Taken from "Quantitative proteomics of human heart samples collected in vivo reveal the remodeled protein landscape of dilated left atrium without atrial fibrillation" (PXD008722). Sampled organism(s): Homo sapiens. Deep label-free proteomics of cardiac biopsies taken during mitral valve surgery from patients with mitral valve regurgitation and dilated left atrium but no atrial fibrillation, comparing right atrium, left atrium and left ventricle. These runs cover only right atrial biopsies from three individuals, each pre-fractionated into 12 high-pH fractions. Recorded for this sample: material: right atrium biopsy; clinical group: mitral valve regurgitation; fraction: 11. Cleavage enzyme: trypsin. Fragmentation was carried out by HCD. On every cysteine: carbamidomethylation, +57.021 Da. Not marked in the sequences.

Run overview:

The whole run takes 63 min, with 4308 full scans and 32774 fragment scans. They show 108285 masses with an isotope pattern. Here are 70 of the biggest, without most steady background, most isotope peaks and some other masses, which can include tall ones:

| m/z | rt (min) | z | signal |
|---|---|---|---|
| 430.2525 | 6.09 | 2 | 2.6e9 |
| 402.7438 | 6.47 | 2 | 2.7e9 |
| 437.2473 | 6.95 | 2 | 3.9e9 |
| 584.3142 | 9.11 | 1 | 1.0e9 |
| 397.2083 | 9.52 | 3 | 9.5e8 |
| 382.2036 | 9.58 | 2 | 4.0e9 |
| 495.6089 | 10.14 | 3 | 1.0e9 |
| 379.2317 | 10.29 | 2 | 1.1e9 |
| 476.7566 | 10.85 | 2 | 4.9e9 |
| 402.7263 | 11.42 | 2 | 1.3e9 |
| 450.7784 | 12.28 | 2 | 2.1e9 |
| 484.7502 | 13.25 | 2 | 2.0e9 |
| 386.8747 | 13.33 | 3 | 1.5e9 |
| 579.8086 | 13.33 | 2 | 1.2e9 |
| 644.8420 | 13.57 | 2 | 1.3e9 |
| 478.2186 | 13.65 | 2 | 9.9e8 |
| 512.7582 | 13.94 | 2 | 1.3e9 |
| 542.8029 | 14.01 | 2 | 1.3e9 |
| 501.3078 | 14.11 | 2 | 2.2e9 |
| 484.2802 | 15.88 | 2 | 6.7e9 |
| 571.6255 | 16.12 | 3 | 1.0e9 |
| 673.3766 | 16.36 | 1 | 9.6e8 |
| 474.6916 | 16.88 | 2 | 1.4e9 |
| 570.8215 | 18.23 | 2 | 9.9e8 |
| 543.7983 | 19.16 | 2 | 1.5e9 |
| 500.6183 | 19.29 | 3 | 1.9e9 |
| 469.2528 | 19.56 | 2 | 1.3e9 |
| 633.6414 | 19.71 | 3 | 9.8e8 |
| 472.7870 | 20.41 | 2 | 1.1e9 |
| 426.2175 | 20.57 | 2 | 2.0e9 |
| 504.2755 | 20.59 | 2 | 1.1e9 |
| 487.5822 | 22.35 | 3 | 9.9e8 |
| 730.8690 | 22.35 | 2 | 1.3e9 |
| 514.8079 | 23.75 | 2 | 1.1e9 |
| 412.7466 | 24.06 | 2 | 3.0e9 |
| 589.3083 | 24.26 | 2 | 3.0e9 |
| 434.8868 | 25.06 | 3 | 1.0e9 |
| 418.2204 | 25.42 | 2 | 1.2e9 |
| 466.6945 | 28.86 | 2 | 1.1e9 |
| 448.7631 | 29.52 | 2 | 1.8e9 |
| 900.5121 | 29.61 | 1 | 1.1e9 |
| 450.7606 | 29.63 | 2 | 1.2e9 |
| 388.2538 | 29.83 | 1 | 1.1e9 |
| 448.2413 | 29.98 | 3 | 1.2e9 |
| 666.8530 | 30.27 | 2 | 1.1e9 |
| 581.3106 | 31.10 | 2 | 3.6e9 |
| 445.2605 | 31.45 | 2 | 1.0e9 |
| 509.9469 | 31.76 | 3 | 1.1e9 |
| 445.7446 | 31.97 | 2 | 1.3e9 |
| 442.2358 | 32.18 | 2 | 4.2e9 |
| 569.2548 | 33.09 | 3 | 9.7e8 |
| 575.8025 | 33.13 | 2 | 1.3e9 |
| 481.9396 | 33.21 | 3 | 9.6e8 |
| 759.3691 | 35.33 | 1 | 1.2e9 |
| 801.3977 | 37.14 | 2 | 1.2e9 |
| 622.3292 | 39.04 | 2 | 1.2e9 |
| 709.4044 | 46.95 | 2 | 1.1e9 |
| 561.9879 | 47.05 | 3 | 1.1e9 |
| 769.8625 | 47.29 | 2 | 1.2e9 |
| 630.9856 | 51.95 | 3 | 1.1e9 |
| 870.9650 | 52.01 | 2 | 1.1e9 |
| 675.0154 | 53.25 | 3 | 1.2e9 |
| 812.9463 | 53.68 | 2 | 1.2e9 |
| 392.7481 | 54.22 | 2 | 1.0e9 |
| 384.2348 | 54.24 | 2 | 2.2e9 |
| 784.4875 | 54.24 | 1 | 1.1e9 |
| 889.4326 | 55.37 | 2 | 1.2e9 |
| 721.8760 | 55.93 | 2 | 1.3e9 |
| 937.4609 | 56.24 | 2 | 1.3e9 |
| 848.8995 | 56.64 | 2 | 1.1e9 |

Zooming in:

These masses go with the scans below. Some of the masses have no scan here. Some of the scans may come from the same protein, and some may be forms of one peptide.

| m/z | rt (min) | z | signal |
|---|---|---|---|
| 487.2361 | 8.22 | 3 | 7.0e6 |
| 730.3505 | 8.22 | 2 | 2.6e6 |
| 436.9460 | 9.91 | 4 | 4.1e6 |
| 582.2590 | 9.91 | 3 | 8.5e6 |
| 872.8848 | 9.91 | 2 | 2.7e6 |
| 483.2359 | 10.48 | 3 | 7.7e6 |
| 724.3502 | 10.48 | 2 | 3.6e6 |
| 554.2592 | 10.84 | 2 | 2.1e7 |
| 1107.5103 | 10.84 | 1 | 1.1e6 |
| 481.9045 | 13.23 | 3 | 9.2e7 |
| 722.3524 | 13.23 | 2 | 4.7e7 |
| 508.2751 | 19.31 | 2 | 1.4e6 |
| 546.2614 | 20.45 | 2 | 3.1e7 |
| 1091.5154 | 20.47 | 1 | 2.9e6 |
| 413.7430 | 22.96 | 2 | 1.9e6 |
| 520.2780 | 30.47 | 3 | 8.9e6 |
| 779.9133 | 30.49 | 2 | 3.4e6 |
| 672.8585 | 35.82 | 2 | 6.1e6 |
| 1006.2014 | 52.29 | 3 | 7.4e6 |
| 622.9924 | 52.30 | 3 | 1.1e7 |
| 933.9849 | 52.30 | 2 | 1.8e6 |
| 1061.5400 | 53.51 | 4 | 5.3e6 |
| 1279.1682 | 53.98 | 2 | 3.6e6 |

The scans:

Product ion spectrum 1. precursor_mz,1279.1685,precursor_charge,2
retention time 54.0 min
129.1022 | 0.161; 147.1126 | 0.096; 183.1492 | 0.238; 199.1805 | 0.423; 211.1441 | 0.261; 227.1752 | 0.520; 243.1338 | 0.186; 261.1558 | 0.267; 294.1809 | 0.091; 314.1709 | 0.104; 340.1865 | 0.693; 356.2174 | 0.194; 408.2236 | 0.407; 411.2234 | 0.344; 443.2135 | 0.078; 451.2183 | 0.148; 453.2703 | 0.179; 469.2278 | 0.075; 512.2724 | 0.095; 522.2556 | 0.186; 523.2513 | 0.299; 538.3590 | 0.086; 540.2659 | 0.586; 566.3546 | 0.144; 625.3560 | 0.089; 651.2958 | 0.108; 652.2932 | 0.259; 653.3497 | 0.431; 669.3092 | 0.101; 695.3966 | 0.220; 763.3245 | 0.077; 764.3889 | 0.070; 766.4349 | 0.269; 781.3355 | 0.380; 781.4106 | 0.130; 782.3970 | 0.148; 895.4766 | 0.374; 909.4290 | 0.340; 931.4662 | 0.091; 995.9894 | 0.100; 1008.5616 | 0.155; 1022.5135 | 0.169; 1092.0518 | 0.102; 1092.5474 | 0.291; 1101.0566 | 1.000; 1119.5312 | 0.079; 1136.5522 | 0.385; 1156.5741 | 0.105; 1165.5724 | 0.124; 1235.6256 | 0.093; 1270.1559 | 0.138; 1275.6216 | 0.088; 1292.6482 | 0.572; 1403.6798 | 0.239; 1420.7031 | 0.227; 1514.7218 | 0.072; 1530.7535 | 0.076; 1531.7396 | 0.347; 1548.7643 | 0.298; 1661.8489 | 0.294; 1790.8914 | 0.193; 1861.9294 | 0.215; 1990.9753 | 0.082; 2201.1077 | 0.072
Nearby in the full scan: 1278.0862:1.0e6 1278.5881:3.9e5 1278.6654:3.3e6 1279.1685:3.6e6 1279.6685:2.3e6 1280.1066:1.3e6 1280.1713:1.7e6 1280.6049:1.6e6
Interpretation: LLEPLEAEIQQGVNLKEEDFNK isolated at M+1
Match confidence: 0.99
Protein: Dystrophin (DMD, P11532)
Fragment matches: 129.1022 y(1)-H2O; 147.1126 y(1); 183.1492 PL-CO internal; 199.1805 a(2); 211.1441 PL internal; 227.1752 b(2); 243.1338 LE internal; 261.1558 y(2); 314.1709 LEA internal; 340.1865 LEP internal; 356.2174 b(3); 408.2236 y(3); 411.2234 PLEA internal; 443.2135 LEAE internal; 453.2703 b(4); 469.2278 EPLE internal; 523.2513 y(4); 538.3590 a(5); 540.2659 PLEAE internal; 566.3546 b(5); 652.2932 y(5); 653.3497 PLEAEI internal; 695.3966 b(6); 763.3245 y(6)-H2O; 766.4349 b(7); 781.3355 y(6); 895.4766 b(8); 909.4290 y(7); 931.4662 y(16)^2; 995.9894 y(17)^2; 1008.5616 b(9); 1022.5135 y(8); 1092.0518 y(19)-H2O^2; 1092.5474 y(19)-NH3^2; 1101.0566 y(19)^2; 1119.5312 y(9)-NH3; 1136.5522 y(9); 1156.5741 y(20)-H2O^2; 1165.5724 y(20)^2; 1235.6256 y(10); 1270.1559 precursor-NH3^2; 1275.6216 y(11)-NH3; 1292.6482 y(11); 1403.6798 y(12)-NH3; 1420.7031 y(12); 1530.7535 y(13)-H2O; 1531.7396 y(13)-NH3; 1548.7643 y(13); 1661.8489 y(14); 1790.8914 y(15); 1861.9294 y(16); 1990.9753 y(17); 2201.1077 y(19)

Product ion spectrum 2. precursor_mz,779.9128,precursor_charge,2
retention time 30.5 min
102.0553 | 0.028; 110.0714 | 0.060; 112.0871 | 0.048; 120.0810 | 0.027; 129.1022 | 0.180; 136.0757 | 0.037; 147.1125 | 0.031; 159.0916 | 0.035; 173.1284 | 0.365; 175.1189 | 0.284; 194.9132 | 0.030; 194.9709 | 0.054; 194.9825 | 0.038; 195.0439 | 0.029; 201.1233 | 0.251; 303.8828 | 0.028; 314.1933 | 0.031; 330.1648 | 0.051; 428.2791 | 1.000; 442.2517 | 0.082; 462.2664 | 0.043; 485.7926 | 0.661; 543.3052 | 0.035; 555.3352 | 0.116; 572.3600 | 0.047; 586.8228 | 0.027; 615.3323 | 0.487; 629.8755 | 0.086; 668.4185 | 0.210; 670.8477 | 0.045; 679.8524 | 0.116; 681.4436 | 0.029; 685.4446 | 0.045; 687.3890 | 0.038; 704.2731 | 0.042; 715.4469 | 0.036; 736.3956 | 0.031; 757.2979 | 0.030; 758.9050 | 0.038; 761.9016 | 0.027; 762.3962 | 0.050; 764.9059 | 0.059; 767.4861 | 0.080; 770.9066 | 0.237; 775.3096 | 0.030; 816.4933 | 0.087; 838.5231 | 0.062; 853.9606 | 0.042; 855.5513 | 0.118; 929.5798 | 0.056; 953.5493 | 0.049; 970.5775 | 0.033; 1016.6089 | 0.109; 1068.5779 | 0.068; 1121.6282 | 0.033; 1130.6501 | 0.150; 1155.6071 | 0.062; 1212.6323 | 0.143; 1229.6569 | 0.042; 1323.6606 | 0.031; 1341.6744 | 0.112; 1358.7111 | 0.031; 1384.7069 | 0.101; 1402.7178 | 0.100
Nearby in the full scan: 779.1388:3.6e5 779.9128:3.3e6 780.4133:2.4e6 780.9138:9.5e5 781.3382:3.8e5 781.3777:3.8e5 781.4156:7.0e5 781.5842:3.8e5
Interpretation: SLEGSDDAVLLQRR
Match confidence: 0.99
Protein: Dystrophin (DMD, P11532)
Fragment matches: 102.0553 imm. E; 112.0871 imm. R-NH3; 173.1284 a(2); 175.1189 y(1); 201.1233 b(2); 314.1933 y(2)-NH3; 330.1648 b(3); 428.2791 y(7)^2; 442.2517 y(3)-NH3; 485.7926 y(8)^2; 543.3052 y(9)^2; 555.3352 y(4)-NH3; 572.3600 y(4); 586.8228 y(10)^2; 615.3323 y(11)^2; 668.4185 y(5)-NH3; 670.8477 y(12)-H2O^2; 679.8524 y(12)^2; 685.4446 y(5); 704.2731 b(7); 736.3956 y(13)^2; 757.2979 b(8)-H2O; 767.4861 y(6)-NH3; 770.9066 precursor-H2O^2; 775.3096 b(8); 838.5231 y(7)-NH3; 855.5513 y(7); 953.5493 y(8)-NH3; 970.5775 y(8); 1068.5779 y(9)-NH3; 1155.6071 y(10)-NH3; 1212.6323 y(11)-NH3; 1229.6569 y(11); 1341.6744 y(12)-NH3; 1358.7111 y(12); 1384.7069 b(13)

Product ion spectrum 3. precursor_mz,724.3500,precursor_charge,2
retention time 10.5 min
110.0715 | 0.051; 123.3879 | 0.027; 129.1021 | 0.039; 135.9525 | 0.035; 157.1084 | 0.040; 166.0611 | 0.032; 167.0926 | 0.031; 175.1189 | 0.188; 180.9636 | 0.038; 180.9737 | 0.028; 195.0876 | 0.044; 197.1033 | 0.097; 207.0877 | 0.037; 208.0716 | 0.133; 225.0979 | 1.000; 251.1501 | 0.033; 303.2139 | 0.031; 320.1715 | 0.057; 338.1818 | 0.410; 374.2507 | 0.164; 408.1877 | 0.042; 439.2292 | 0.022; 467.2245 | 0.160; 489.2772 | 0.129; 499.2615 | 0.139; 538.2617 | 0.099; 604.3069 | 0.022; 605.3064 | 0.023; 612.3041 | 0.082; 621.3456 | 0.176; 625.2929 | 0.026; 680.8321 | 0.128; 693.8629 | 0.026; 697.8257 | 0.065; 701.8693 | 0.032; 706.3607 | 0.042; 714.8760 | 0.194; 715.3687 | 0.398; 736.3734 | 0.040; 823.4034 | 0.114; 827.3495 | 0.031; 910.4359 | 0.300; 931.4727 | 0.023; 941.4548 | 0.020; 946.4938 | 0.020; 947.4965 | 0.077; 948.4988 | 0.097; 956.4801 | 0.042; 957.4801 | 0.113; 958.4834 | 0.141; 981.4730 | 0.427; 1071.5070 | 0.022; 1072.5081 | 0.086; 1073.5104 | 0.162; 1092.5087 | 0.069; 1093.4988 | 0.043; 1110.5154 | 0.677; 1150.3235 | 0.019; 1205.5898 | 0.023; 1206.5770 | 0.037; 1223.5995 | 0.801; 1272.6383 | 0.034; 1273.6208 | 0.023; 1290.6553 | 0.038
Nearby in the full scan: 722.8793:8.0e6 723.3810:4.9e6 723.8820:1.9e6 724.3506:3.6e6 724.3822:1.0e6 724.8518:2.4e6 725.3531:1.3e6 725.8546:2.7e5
Interpretation: SHLEASSDQW(+3.99)KR
Match confidence: 0.90
Protein: Dystrophin (DMD, P11532)
Fragment matches: 110.0715 imm. H; 157.1084 y(1)-H2O; 175.1189 y(1); 197.1033 a(2); 207.0877 b(2)-H2O; 225.0979 b(2); 251.1501 HL internal; 303.2139 y(2); 320.1715 b(3)-H2O; 338.1818 b(3); 439.2292 a(4); 467.2245 b(4); 538.2617 b(5); 612.3041 y(10)^2; 621.3456 y(4); 625.2929 b(6); 680.8321 y(11)^2; 736.3734 y(5); 823.4034 y(6); 827.3495 b(8); 910.4359 y(7); 981.4730 y(8); 1092.5087 y(9)-H2O; 1093.4988 y(9)-NH3; 1110.5154 y(9); 1205.5898 y(10)-H2O; 1206.5770 y(10)-NH3; 1223.5995 y(10)

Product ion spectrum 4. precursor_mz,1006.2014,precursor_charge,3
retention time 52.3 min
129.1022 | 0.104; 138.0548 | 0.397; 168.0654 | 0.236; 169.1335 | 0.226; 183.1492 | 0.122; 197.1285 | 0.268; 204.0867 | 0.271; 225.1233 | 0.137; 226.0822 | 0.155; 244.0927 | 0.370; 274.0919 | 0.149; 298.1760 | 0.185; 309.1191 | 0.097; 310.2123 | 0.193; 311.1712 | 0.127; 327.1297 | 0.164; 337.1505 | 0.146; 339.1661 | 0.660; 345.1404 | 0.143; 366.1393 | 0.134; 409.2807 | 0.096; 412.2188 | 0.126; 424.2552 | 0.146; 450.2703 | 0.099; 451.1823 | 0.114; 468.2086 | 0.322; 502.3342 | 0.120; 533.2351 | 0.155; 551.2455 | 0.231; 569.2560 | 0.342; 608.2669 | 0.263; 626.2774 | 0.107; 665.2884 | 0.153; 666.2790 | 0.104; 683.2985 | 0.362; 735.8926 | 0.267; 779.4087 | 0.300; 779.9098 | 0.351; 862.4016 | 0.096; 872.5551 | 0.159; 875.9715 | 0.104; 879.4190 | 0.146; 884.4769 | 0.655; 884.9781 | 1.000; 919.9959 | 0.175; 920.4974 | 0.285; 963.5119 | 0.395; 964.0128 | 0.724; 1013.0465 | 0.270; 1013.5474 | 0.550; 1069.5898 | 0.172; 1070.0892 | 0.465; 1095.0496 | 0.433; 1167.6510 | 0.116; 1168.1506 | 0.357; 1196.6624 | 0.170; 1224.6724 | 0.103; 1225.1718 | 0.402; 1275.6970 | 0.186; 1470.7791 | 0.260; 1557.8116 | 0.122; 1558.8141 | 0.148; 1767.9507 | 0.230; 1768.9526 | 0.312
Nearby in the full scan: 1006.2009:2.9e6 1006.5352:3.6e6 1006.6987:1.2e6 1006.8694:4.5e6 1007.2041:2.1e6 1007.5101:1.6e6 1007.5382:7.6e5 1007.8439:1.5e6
Interpretation: (-17.03)-QLNETGGPVLVSAPISPEEQDKLENKLK
Match confidence: 0.99
Protein: Dystrophin (DMD, P11532)
Fragment matches: 129.1022 y(1)-H2O; 197.1285 a(2); 225.1233 b(2); 226.0822 NE-H2O internal; 244.0927 NE internal; 298.1760 PIS internal; 310.2123 PVL internal; 311.1712 a(3); 327.1297 NET-H2O internal; 339.1661 b(3); 345.1404 NET internal; 409.2807 PVLV internal; 451.1823 b(4)-NH3; 468.2086 b(4); 502.3342 y(4); 551.2455 b(5)-H2O; 569.2560 b(5); 608.2669 b(6)-H2O; 626.2774 b(6); 665.2884 b(7)-H2O; 666.2790 b(7)-NH3; 683.2985 b(7); 735.8926 y(12)^2; 779.4087 y(13)^2; 779.9098 y(13)^2 M+1; 862.4016 b(9)-NH3; 872.5551 y(7); 875.9715 y(15)-NH3^2; 879.4190 b(9); 884.4769 y(15)^2; 884.9781 y(15)^2 M+1; 919.9959 y(16)^2; 920.4974 y(16)^2 M+1; 963.5119 y(17)^2; 964.0128 y(17)^2 M+1; 1013.0465 y(18)^2; 1013.5474 y(18)^2 M+1; 1069.5898 y(19)^2; 1167.6510 y(21)^2; 1224.6724 y(23)^2; 1470.7791 y(12); 1557.8116 y(13); 1558.8141 y(13) M+1; 1767.9507 y(15); 1768.9526 y(15) M+1

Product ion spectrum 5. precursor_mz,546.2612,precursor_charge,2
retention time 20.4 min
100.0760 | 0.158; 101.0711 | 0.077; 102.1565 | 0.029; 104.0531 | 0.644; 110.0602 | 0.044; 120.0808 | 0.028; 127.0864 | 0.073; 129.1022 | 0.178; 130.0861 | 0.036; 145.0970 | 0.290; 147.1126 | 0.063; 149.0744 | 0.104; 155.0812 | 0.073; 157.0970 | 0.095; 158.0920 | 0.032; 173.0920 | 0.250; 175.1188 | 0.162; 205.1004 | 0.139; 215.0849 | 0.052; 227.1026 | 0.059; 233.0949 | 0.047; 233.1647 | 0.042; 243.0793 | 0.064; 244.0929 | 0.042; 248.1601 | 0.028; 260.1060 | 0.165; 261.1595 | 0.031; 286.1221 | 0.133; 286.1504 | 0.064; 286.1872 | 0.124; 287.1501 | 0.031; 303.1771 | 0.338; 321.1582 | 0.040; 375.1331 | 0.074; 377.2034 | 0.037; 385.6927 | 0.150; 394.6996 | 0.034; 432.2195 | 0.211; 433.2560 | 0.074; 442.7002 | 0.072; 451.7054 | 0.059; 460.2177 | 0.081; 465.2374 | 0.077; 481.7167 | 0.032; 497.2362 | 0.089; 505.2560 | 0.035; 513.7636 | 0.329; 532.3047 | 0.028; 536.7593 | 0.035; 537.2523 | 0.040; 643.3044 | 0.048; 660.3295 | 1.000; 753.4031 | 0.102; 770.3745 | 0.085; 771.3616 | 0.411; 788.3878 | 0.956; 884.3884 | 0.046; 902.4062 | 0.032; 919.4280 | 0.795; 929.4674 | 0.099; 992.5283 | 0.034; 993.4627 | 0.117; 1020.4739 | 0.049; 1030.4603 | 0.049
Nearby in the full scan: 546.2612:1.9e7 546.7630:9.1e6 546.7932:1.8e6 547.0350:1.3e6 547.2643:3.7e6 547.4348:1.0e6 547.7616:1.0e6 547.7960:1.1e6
Interpretation: ATMQDLEQR
Match confidence: 0.99
Protein: Dystrophin (DMD, P11532)
Fragment matches: 101.0711 imm. Q; 104.0531 imm. M; 145.0970 a(2); 155.0812 b(2)-H2O; 158.0920 y(1)-NH3; 173.0920 b(2); 175.1188 y(1); 205.1004 TM-CO internal; 215.0849 TM-H2O internal; 233.0949 TM internal; 244.0929 QD internal; 260.1060 MQ internal; 286.1221 b(3)-H2O; 286.1504 y(2)-NH3; 303.1771 y(2); 375.1331 MQD internal; 385.6927 y(6)-H2O^2; 394.6996 y(6)^2; 432.2195 y(3); 451.7054 y(7)-NH3^2; 460.2177 y(7)^2; 537.2523 precursor-H2O^2; 643.3044 y(5)-NH3; 660.3295 y(5); 770.3745 y(6)-H2O; 771.3616 y(6)-NH3; 788.3878 y(6); 902.4062 y(7)-NH3; 919.4280 y(7); 1020.4739 y(8)

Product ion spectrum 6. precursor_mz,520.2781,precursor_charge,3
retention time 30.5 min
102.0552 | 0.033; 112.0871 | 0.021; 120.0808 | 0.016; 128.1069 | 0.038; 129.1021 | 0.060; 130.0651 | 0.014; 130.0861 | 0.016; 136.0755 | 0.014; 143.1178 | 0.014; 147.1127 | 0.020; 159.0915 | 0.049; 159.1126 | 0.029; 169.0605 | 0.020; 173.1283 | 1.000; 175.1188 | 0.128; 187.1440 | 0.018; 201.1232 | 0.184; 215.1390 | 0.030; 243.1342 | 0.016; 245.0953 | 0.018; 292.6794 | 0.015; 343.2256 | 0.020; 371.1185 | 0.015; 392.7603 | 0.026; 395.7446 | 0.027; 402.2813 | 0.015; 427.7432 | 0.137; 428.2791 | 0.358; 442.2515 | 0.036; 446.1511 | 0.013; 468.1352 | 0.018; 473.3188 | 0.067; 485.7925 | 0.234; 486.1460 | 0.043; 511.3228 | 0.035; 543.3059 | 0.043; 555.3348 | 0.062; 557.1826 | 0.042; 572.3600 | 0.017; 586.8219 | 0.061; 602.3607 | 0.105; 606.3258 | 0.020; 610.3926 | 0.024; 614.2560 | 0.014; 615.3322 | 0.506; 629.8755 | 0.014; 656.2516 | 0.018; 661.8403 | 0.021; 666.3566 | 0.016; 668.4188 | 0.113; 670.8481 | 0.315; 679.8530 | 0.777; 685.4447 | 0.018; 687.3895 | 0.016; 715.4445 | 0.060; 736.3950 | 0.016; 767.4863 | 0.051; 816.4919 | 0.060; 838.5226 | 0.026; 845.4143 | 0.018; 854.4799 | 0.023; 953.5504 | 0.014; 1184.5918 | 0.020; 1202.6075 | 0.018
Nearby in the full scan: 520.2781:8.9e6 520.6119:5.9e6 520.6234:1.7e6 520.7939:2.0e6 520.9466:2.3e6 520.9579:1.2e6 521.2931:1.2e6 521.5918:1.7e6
The same neutral mass as scan 2, in a different charge state and at about the same time. The peaks in common include that scan's y(5), y(7)^2, y(8)^2, y(9)^2, y(10)^2, y(11)^2, y(12)^2 and y(13)^2.
Interpretation: SLEGSDDAVLLQRR
Match confidence: 0.99
Protein: Dystrophin (DMD, P11532)
Fragment matches: 102.0552 imm. E; 112.0871 imm. R-NH3; 173.1283 a(2); 175.1188 y(1); 201.1232 b(2); 215.1390 LE-CO internal; 243.1342 LE internal; 343.2256 y(5)^2; 392.7603 y(6)^2; 428.2791 y(7)^2; 442.2515 y(3)-NH3; 485.7925 y(8)^2; 543.3059 y(9)^2; 555.3348 y(4)-NH3; 572.3600 y(4); 586.8219 y(10)^2; 606.3258 y(11)-H2O^2; 615.3322 y(11)^2; 668.4188 y(5)-NH3; 670.8481 y(12)-H2O^2; 679.8530 y(12)^2; 685.4447 y(5); 736.3950 y(13)^2; 767.4863 y(6)-NH3; 838.5226 y(7)-NH3; 953.5504 y(8)-NH3

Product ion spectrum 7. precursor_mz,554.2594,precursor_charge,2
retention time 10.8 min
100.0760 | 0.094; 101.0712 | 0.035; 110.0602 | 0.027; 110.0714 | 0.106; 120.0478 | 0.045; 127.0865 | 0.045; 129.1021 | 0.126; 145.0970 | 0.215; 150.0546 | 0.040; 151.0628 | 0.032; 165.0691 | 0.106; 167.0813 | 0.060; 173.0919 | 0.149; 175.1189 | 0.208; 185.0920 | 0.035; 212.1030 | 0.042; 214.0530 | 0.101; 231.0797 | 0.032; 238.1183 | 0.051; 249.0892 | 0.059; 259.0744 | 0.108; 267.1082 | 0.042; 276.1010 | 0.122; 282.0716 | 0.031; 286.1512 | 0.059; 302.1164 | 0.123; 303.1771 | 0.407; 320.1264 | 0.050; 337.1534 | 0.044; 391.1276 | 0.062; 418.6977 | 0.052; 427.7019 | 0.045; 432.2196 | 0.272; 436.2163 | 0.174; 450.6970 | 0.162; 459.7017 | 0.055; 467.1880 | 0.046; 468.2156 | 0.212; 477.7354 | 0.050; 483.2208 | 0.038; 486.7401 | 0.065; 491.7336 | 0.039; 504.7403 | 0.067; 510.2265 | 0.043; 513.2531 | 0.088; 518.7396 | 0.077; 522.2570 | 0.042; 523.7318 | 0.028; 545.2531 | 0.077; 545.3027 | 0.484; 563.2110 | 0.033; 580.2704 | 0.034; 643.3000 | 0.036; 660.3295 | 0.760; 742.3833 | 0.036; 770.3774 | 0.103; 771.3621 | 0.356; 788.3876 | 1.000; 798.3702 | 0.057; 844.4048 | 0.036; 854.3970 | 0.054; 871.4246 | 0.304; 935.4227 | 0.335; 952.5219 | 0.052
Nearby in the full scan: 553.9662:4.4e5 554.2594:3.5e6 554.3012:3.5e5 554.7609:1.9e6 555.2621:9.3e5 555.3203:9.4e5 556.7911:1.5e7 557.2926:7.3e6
Relative to scan 5, the neutral mass is about 16.00 Da heavier. Recurring here: that scan's b(2), y(1), y(2), y(3), y(5) and y(6). Moved by the same mass, divided by the ion's charge: scan 5's y(7) to 935.4227, y(7)^2 to 468.2156.
Interpretation: ATM(+15.99)QDLEQR
Match confidence: 0.99
Protein: Dystrophin (DMD, P11532)
Fragment matches: 101.0712 imm. Q; 145.0970 a(2); 173.0919 b(2); 175.1189 y(1); 231.0797 TM(+15.99)-H2O internal; 249.0892 TM(+15.99) internal; 276.1010 M(+15.99)Q internal; 286.1512 y(2)-NH3; 302.1164 b(3)-H2O; 303.1771 y(2); 320.1264 b(3); 391.1276 M(+15.99)QD internal; 432.2196 y(3); 436.2163 y(7)-CH4SO^2; 459.7017 y(7)-NH3^2; 468.2156 y(7)^2; 486.7401 y(8)-CH4SO^2; 510.2265 y(8)-NH3^2; 518.7396 y(8)^2; 522.2570 precursor-CH4SO^2; 545.2531 precursor-H2O^2; 545.3027 y(4); 563.2110 b(5); 643.3000 y(5)-NH3; 660.3295 y(5); 770.3774 y(6)-H2O; 771.3621 y(6)-NH3; 788.3876 y(6); 871.4246 y(7)-CH4SO; 935.4227 y(7)

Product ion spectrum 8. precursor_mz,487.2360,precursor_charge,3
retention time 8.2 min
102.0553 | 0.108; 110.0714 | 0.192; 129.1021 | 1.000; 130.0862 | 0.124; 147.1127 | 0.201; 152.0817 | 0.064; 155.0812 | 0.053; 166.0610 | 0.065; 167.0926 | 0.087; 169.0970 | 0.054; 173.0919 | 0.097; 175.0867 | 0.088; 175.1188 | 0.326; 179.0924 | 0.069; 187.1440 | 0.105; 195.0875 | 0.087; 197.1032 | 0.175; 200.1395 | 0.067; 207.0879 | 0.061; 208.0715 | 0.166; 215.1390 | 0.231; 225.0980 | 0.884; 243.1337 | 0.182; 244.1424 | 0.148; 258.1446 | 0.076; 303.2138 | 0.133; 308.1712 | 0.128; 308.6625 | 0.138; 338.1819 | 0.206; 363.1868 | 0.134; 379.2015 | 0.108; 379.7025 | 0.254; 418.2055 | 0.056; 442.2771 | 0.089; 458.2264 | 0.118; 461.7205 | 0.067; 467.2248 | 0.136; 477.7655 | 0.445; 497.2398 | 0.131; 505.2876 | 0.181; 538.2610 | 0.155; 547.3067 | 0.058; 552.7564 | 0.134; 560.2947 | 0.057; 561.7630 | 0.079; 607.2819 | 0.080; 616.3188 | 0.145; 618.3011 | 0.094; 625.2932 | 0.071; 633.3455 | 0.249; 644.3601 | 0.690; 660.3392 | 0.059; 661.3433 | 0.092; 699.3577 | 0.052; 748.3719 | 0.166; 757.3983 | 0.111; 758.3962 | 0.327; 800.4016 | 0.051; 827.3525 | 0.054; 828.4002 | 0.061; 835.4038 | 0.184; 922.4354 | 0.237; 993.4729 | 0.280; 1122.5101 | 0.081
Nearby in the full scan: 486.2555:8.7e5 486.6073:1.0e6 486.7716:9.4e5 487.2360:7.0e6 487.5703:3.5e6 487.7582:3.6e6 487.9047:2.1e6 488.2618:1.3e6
Against scan 3, the neutral mass is about 12.00 Da heavier. Recurring here: scan 3's b(2), b(3), b(4), b(5), b(6), b(8), y(1) and y(2). Shifted by that mass: that scan's y(4) to 633.3455, y(5) to 748.3719, y(6) to 835.4038, y(7) to 922.4354, y(8) to 993.4729.
Interpretation: SHLEASSDQW(+15.99)KR
Match confidence: 0.90
Protein: Dystrophin (DMD, P11532)
Fragment matches: 102.0553 imm. E; 110.0714 imm. H; 175.1188 y(1); 197.1032 a(2); 207.0879 b(2)-H2O; 215.1390 LE-CO internal; 225.0980 b(2); 243.1337 LE internal; 303.2138 y(2); 308.6625 y(4)-NH3^2; 338.1819 b(3); 418.2055 y(6)^2; 458.2264 y(11)^3; 461.7205 y(7)^2; 467.2248 b(4); 497.2398 y(8)^2; 505.2876 y(3); 538.2610 b(5); 552.7564 y(9)-H2O^2; 561.7630 y(9)^2; 607.2819 b(6)-H2O; 616.3188 y(4)-NH3; 618.3011 y(10)^2; 625.2932 b(6); 633.3455 y(4); 748.3719 y(5); 827.3525 b(8); 835.4038 y(6); 922.4354 y(7); 993.4729 y(8); 1122.5101 y(9)

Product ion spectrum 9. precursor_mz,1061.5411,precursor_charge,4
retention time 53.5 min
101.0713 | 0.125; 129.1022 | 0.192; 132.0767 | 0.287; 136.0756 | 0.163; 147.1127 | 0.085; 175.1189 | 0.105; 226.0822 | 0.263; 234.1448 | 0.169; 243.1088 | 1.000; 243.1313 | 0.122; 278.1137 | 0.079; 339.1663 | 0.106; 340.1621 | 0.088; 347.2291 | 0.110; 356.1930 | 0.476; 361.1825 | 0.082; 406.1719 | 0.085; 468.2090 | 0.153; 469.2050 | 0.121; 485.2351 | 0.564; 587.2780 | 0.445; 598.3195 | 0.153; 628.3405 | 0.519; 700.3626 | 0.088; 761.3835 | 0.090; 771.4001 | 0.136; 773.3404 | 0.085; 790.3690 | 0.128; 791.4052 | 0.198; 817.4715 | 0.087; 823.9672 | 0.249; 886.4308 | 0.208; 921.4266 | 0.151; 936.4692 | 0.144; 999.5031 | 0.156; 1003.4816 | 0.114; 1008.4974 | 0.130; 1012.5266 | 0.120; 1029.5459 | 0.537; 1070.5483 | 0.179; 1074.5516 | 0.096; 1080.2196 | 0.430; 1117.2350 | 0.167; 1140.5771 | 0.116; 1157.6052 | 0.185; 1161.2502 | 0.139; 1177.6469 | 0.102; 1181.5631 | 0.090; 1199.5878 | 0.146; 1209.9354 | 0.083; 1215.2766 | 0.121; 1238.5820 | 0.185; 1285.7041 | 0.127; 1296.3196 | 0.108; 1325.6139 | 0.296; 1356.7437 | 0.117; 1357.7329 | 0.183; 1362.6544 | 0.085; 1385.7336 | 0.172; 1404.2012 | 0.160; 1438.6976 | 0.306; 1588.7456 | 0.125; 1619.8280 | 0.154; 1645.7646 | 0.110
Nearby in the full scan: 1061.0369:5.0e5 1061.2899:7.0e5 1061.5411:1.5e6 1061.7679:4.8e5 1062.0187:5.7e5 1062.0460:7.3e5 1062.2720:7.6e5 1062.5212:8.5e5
Interpretation: NQLEIYNQPNQEGPFDVKETEIAVQAKQPDVEEILSK isolated at M+2
Match confidence: 0.90
Protein: Dystrophin (DMD, P11532)
Fragment matches: 101.0713 imm. Q; 129.1022 y(1)-H2O; 136.0756 imm. Y; 147.1127 y(1); 226.0822 b(2)-NH3; 234.1448 y(2); 243.1088 b(2); 278.1137 YN internal; 339.1663 b(3)-NH3; 340.1621 NQP internal; 347.2291 y(3); 356.1930 b(3); 406.1719 YNQ internal; 468.2090 b(4)-NH3; 469.2050 PNQE internal; 485.2351 b(4); 598.3195 b(5); 761.3835 b(6); 817.4715 y(7); 1003.4816 b(8); 1012.5266 y(9)-NH3; 1029.5459 y(9); 1080.2196 y(29)^3; 1140.5771 y(10)-NH3; 1157.6052 y(10); 1177.6469 y(21)^2; 1215.2766 y(32)^3; 1285.7041 y(11); 1325.6139 b(11)-NH3; 1356.7437 y(12); 1385.7336 y(25)^2; 1619.8280 y(29)^2

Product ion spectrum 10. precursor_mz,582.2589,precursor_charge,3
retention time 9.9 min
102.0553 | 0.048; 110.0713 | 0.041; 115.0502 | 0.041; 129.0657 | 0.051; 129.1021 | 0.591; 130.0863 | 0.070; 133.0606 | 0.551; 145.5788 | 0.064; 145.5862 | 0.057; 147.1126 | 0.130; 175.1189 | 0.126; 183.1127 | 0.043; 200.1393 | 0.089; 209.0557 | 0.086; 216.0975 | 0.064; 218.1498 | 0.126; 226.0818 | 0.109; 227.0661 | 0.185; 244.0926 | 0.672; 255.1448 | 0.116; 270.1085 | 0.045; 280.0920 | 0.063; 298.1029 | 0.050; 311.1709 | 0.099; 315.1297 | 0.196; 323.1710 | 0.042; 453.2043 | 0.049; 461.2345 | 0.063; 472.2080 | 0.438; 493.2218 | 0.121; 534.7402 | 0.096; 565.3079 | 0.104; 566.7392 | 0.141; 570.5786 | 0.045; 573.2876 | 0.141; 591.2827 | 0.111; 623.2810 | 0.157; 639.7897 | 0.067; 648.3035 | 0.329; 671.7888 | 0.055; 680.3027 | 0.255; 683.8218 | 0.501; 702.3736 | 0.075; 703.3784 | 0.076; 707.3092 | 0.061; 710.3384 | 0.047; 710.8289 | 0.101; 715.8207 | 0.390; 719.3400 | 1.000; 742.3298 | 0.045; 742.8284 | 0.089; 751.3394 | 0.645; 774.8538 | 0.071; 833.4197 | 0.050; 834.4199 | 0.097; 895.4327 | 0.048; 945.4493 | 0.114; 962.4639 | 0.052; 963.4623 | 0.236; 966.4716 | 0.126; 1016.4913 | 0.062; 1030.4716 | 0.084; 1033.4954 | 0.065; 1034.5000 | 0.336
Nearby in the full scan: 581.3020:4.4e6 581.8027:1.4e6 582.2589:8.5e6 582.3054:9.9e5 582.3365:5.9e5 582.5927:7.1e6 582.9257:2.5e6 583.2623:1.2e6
Interpretation: DQAANLM(+15.99)ANRGDHCR
Match confidence: 0.99
Protein: Dystrophin (DMD, P11532)
Fragment matches: 110.0713 imm. H; 175.1189 y(1); 216.0975 a(2); 226.0818 b(2)-H2O; 227.0661 b(2)-NH3; 244.0926 b(2); 298.1029 b(3)-NH3; 315.1297 b(3); 472.2080 y(3); 493.2218 y(8)^2; 534.7402 y(9)-CH4SO^2; 566.7392 y(9)^2; 591.2827 y(10)-CH4SO^2; 623.2810 y(10)^2; 648.3035 y(11)-CH4SO^2; 671.7888 y(11)-NH3^2; 680.3027 y(11)^2; 683.8218 y(12)-CH4SO^2; 707.3092 y(12)-NH3^2; 715.8207 y(12)^2; 719.3400 y(13)-CH4SO^2; 742.8284 y(13)-NH3^2; 751.3394 y(13)^2

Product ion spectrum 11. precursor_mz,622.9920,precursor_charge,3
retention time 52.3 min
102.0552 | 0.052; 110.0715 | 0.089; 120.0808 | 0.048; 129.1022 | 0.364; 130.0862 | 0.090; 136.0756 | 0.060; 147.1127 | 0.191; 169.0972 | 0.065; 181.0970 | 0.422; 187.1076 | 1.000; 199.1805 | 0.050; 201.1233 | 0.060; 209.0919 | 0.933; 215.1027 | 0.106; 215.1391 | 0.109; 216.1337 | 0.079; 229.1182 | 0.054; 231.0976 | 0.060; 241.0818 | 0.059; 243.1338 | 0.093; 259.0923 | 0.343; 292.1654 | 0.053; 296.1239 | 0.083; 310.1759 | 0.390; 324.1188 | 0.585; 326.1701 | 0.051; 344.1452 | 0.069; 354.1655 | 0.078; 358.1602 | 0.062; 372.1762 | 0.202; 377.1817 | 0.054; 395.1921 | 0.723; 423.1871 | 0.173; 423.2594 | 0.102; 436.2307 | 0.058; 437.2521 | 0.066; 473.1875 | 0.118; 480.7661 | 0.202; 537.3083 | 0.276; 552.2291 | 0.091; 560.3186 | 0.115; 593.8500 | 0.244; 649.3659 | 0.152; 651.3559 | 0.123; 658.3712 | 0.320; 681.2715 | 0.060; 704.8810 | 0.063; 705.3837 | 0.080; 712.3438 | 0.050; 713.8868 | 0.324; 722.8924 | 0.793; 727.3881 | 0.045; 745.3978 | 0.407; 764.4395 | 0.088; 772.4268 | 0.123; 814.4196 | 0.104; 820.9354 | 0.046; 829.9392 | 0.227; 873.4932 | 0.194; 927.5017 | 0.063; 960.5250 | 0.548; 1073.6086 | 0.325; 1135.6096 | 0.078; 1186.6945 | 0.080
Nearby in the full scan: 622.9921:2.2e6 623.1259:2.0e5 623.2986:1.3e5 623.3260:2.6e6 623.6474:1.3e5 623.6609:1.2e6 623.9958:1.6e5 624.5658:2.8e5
Interpretation: (-17.03)-QPDVEEILSKGQHLYK
Match confidence: 0.99
Protein: Dystrophin (DMD, P11532)
Fragment matches: 102.0552 imm. E; 110.0715 imm. H; 129.1022 y(1)-H2O; 130.0862 y(1)-NH3; 136.0756 imm. Y; 147.1127 y(1); 181.0970 a(2); 187.1076 DV-CO internal; 201.1233 LS internal; 209.0919 b(2); 215.1027 DV internal; 215.1391 EI-CO internal; 216.1337 SK internal; 229.1182 VE internal; 231.0976 EE-CO internal; 241.0818 EE-H2O internal; 243.1338 EI internal; 259.0923 EE internal; 292.1654 y(2)-H2O; 296.1239 a(3); 310.1759 y(2); 324.1188 b(3); 344.1452 DVE internal; 354.1655 EEI-H2O internal; 358.1602 VEE internal; 372.1762 EEI internal; 395.1921 a(4); 423.1871 b(4); 423.2594 y(3); 436.2307 GQHL internal; 437.2521 y(7)^2; 473.1875 DVEE internal; 480.7661 y(8)^2; 537.3083 y(9)^2; 552.2291 b(5); 560.3186 y(4); 593.8500 y(10)^2; 649.3659 y(11)-H2O^2; 658.3712 y(11)^2; 681.2715 b(6); 713.8868 y(12)-H2O^2; 722.8924 y(12)^2; 745.3978 y(6); 772.4268 y(13)^2; 820.9354 y(14)-H2O^2; 829.9392 y(14)^2; 873.4932 y(7); 960.5250 y(8); 1073.6086 y(9); 1186.6945 y(10)

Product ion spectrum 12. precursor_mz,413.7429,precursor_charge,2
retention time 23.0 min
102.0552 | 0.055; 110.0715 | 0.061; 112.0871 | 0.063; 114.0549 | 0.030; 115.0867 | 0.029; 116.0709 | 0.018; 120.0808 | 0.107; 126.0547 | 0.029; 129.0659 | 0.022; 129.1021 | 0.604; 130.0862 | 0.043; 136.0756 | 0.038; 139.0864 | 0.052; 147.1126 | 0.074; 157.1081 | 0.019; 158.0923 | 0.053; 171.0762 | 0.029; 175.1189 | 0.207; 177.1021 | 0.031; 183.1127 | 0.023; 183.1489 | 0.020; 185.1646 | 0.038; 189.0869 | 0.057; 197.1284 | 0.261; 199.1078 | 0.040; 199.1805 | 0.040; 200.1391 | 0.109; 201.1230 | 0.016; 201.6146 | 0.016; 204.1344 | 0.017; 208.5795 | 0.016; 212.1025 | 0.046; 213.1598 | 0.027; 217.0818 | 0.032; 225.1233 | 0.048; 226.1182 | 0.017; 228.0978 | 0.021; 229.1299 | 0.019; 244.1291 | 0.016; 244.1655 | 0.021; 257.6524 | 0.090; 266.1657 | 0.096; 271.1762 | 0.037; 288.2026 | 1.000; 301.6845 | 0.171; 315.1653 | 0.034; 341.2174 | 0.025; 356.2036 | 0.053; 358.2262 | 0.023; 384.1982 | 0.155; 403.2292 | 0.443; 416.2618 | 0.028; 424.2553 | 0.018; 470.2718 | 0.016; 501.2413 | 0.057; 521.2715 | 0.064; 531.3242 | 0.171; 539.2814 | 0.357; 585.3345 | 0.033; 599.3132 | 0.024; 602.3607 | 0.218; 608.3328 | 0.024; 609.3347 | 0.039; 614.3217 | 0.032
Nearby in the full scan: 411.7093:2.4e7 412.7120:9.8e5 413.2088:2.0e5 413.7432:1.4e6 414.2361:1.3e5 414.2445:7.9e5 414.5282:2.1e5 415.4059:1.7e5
Interpretation: (-17.03)-QLAKDLR
Match confidence: 0.99
Protein: Dystrophin (DMD, P11532)
Fragment matches: 112.0871 imm. R-NH3; 157.1081 y(1)-H2O; 158.0923 y(1)-NH3; 175.1189 y(1); 197.1284 a(2); 200.1391 AK internal; 225.1233 b(2); 244.1291 KD internal; 257.6524 y(4)-NH3^2; 266.1657 y(4)^2; 271.1762 y(2)-NH3; 288.2026 y(2); 301.6845 y(5)^2; 315.1653 AKD internal; 358.2262 y(6)^2; 403.2292 y(3); 424.2553 b(4); 521.2715 b(5)-H2O; 531.3242 y(4); 539.2814 b(5); 585.3345 y(5)-NH3; 602.3607 y(5)

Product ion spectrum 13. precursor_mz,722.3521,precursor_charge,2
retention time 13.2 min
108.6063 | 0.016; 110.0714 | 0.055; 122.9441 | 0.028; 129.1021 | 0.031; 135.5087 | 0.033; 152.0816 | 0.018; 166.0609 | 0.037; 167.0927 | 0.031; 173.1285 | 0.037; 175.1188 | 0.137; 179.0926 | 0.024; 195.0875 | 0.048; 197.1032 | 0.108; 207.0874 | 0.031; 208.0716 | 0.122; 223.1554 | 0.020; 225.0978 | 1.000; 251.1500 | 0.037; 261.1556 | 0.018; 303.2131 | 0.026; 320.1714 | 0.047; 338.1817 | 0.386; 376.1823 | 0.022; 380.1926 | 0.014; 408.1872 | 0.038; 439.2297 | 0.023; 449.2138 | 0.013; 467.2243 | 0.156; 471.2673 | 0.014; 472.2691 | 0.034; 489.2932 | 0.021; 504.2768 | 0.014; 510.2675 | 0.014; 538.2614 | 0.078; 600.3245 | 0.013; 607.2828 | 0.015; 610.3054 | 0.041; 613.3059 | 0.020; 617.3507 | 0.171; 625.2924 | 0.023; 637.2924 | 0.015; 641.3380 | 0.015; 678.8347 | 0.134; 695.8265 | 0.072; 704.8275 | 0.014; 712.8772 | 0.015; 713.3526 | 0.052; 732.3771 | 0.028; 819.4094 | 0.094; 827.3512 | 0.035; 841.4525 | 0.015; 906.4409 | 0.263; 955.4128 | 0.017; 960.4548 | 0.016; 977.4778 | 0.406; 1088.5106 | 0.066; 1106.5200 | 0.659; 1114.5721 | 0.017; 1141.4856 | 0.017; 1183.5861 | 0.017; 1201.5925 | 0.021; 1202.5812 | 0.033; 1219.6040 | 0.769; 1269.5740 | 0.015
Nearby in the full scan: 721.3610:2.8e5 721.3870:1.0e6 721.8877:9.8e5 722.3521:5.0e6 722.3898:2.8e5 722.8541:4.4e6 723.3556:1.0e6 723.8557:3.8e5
Against scan 3, the neutral mass is about 4.00 Da lighter. Shared peaks include scan 3's b(2), b(3), b(4), b(5), b(6), b(8), y(1) and y(2). Moved by the same mass: that scan's y(4) to 617.3507, y(5) to 732.3771, y(6) to 819.4094, y(7) to 906.4409, y(8) to 977.4778.
Interpretation: SHLEASSDQWKR
Match confidence: 0.99
Protein: Dystrophin (DMD, P11532)
Fragment matches: 110.0714 imm. H; 175.1188 y(1); 197.1032 a(2); 207.0874 b(2)-H2O; 223.1554 HL-CO internal; 225.0978 b(2); 251.1500 HL internal; 303.2131 y(2); 320.1714 b(3)-H2O; 338.1817 b(3); 380.1926 HLE internal; 439.2297 a(4); 449.2138 b(4)-H2O; 467.2243 b(4); 472.2691 y(3)-NH3; 489.2932 y(3); 510.2675 a(5); 538.2614 b(5); 600.3245 y(4)-NH3; 607.2828 b(6)-H2O; 610.3054 y(10)^2; 617.3507 y(4); 625.2924 b(6); 678.8347 y(11)^2; 713.3526 precursor-H2O^2; 732.3771 y(5); 819.4094 y(6); 827.3512 b(8); 906.4409 y(7); 955.4128 b(9); 960.4548 y(8)-NH3; 977.4778 y(8); 1088.5106 y(9)-H2O; 1106.5200 y(9); 1141.4856 b(10); 1201.5925 y(10)-H2O; 1202.5812 y(10)-NH3; 1219.6040 y(10); 1269.5740 b(11)

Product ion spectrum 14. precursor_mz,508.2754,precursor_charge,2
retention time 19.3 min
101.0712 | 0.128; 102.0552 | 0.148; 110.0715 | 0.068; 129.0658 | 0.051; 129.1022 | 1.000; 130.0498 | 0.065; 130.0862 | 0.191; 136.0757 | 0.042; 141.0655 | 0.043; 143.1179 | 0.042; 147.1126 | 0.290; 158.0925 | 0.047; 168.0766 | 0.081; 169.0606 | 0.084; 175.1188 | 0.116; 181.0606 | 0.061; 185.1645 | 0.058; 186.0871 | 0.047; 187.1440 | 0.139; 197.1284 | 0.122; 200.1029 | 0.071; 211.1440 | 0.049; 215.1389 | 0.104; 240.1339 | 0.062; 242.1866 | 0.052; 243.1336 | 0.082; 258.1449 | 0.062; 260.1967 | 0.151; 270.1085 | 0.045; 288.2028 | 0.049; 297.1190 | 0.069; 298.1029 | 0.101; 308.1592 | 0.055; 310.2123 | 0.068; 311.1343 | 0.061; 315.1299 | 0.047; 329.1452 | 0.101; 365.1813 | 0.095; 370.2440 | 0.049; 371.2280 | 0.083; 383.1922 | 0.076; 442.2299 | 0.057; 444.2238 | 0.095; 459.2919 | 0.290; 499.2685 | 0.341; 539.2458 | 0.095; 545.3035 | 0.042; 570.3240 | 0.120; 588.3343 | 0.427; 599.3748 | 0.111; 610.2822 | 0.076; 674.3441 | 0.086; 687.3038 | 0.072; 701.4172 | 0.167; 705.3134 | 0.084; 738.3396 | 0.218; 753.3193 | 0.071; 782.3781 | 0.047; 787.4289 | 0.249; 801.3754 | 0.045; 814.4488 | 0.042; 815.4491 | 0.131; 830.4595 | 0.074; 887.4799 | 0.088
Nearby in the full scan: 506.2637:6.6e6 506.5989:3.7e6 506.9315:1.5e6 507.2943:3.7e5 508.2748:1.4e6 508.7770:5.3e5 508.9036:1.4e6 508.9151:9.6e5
Interpretation: QGEIEAQIK
Match confidence: 0.99
Protein: Dystrophin (DMD, P11532)
Fragment matches: 101.0712 a(1); 102.0552 imm. E; 129.1022 y(1)-H2O; 130.0862 y(1)-NH3; 147.1126 y(1); 158.0925 a(2); 168.0766 b(2)-H2O; 169.0606 b(2)-NH3; 186.0871 b(2); 200.1029 AQ internal; 215.1389 EI-CO internal; 242.1866 y(2)-H2O; 243.1336 EI internal; 260.1967 y(2); 297.1190 b(3)-H2O; 298.1029 b(3)-NH3; 311.1343 EAQ-H2O internal; 315.1299 b(3); 329.1452 EAQ internal; 370.2440 y(3)-H2O; 371.2280 y(3)-NH3; 442.2299 IEAQ internal; 459.2919 y(4); 499.2685 precursor-H2O^2; 539.2458 b(5)-H2O; 570.3240 y(5)-H2O; 588.3343 y(5); 610.2822 b(6)-H2O; 701.4172 y(6); 738.3396 b(7)-H2O; 830.4595 y(7); 887.4799 y(8)

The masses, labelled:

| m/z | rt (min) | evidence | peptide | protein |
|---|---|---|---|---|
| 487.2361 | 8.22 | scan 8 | SHLEASSDQW(+15.99)KR | DMD |
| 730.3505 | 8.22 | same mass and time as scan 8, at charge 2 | SHLEASSDQW(+15.99)KR | DMD |
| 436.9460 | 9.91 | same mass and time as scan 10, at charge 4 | DQAANLM(+15.99)ANRGDHCR | DMD |
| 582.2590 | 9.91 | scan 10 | DQAANLM(+15.99)ANRGDHCR | DMD |
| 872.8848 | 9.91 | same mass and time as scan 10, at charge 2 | DQAANLM(+15.99)ANRGDHCR | DMD |
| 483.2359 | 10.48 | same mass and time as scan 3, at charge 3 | SHLEASSDQW(+3.99)KR | DMD |
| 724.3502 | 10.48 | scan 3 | SHLEASSDQW(+3.99)KR | DMD |
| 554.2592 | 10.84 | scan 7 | ATM(+15.99)QDLEQR | DMD |
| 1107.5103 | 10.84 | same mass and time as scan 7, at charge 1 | ATM(+15.99)QDLEQR | DMD |
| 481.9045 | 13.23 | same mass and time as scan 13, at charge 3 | SHLEASSDQWKR | DMD |
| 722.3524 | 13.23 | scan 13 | SHLEASSDQWKR | DMD |
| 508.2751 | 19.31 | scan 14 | QGEIEAQIK | DMD |
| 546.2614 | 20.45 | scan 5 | ATMQDLEQR | DMD |
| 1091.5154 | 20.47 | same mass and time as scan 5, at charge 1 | ATMQDLEQR | DMD |
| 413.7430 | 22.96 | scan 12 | (-17.03)-QLAKDLR | DMD |
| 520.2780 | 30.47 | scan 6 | SLEGSDDAVLLQRR | DMD |
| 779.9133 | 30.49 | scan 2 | SLEGSDDAVLLQRR | DMD |
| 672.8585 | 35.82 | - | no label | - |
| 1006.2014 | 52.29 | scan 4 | (-17.03)-QLNETGGPVLVSAPISPEEQDKLENKLK | DMD |
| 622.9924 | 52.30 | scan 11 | (-17.03)-QPDVEEILSKGQHLYK | DMD |
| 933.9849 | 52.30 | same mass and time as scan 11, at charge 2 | (-17.03)-QPDVEEILSKGQHLYK | DMD |
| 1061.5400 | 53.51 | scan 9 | NQLEIYNQPNQEGPFDVKETEIAVQAKQPDVEEILSK isolated at M+2 | DMD |
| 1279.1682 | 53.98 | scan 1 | LLEPLEAEIQQGVNLKEEDFNK isolated at M+1 | DMD |

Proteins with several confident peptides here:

- Scans 1, 2, 3, 4, 5, 6, 7, 8, 9, 10, 11, 12, 13 and 14: 10 peptides of Dystrophin (DMD, P11532). These scans cover residues 1736-1750, 1793-1814, 2269-2296, 2313-2321, 2349-2391, 2515-2523, 2625-2631, 2765-2778 and 2798-2809 of its 3685 residues.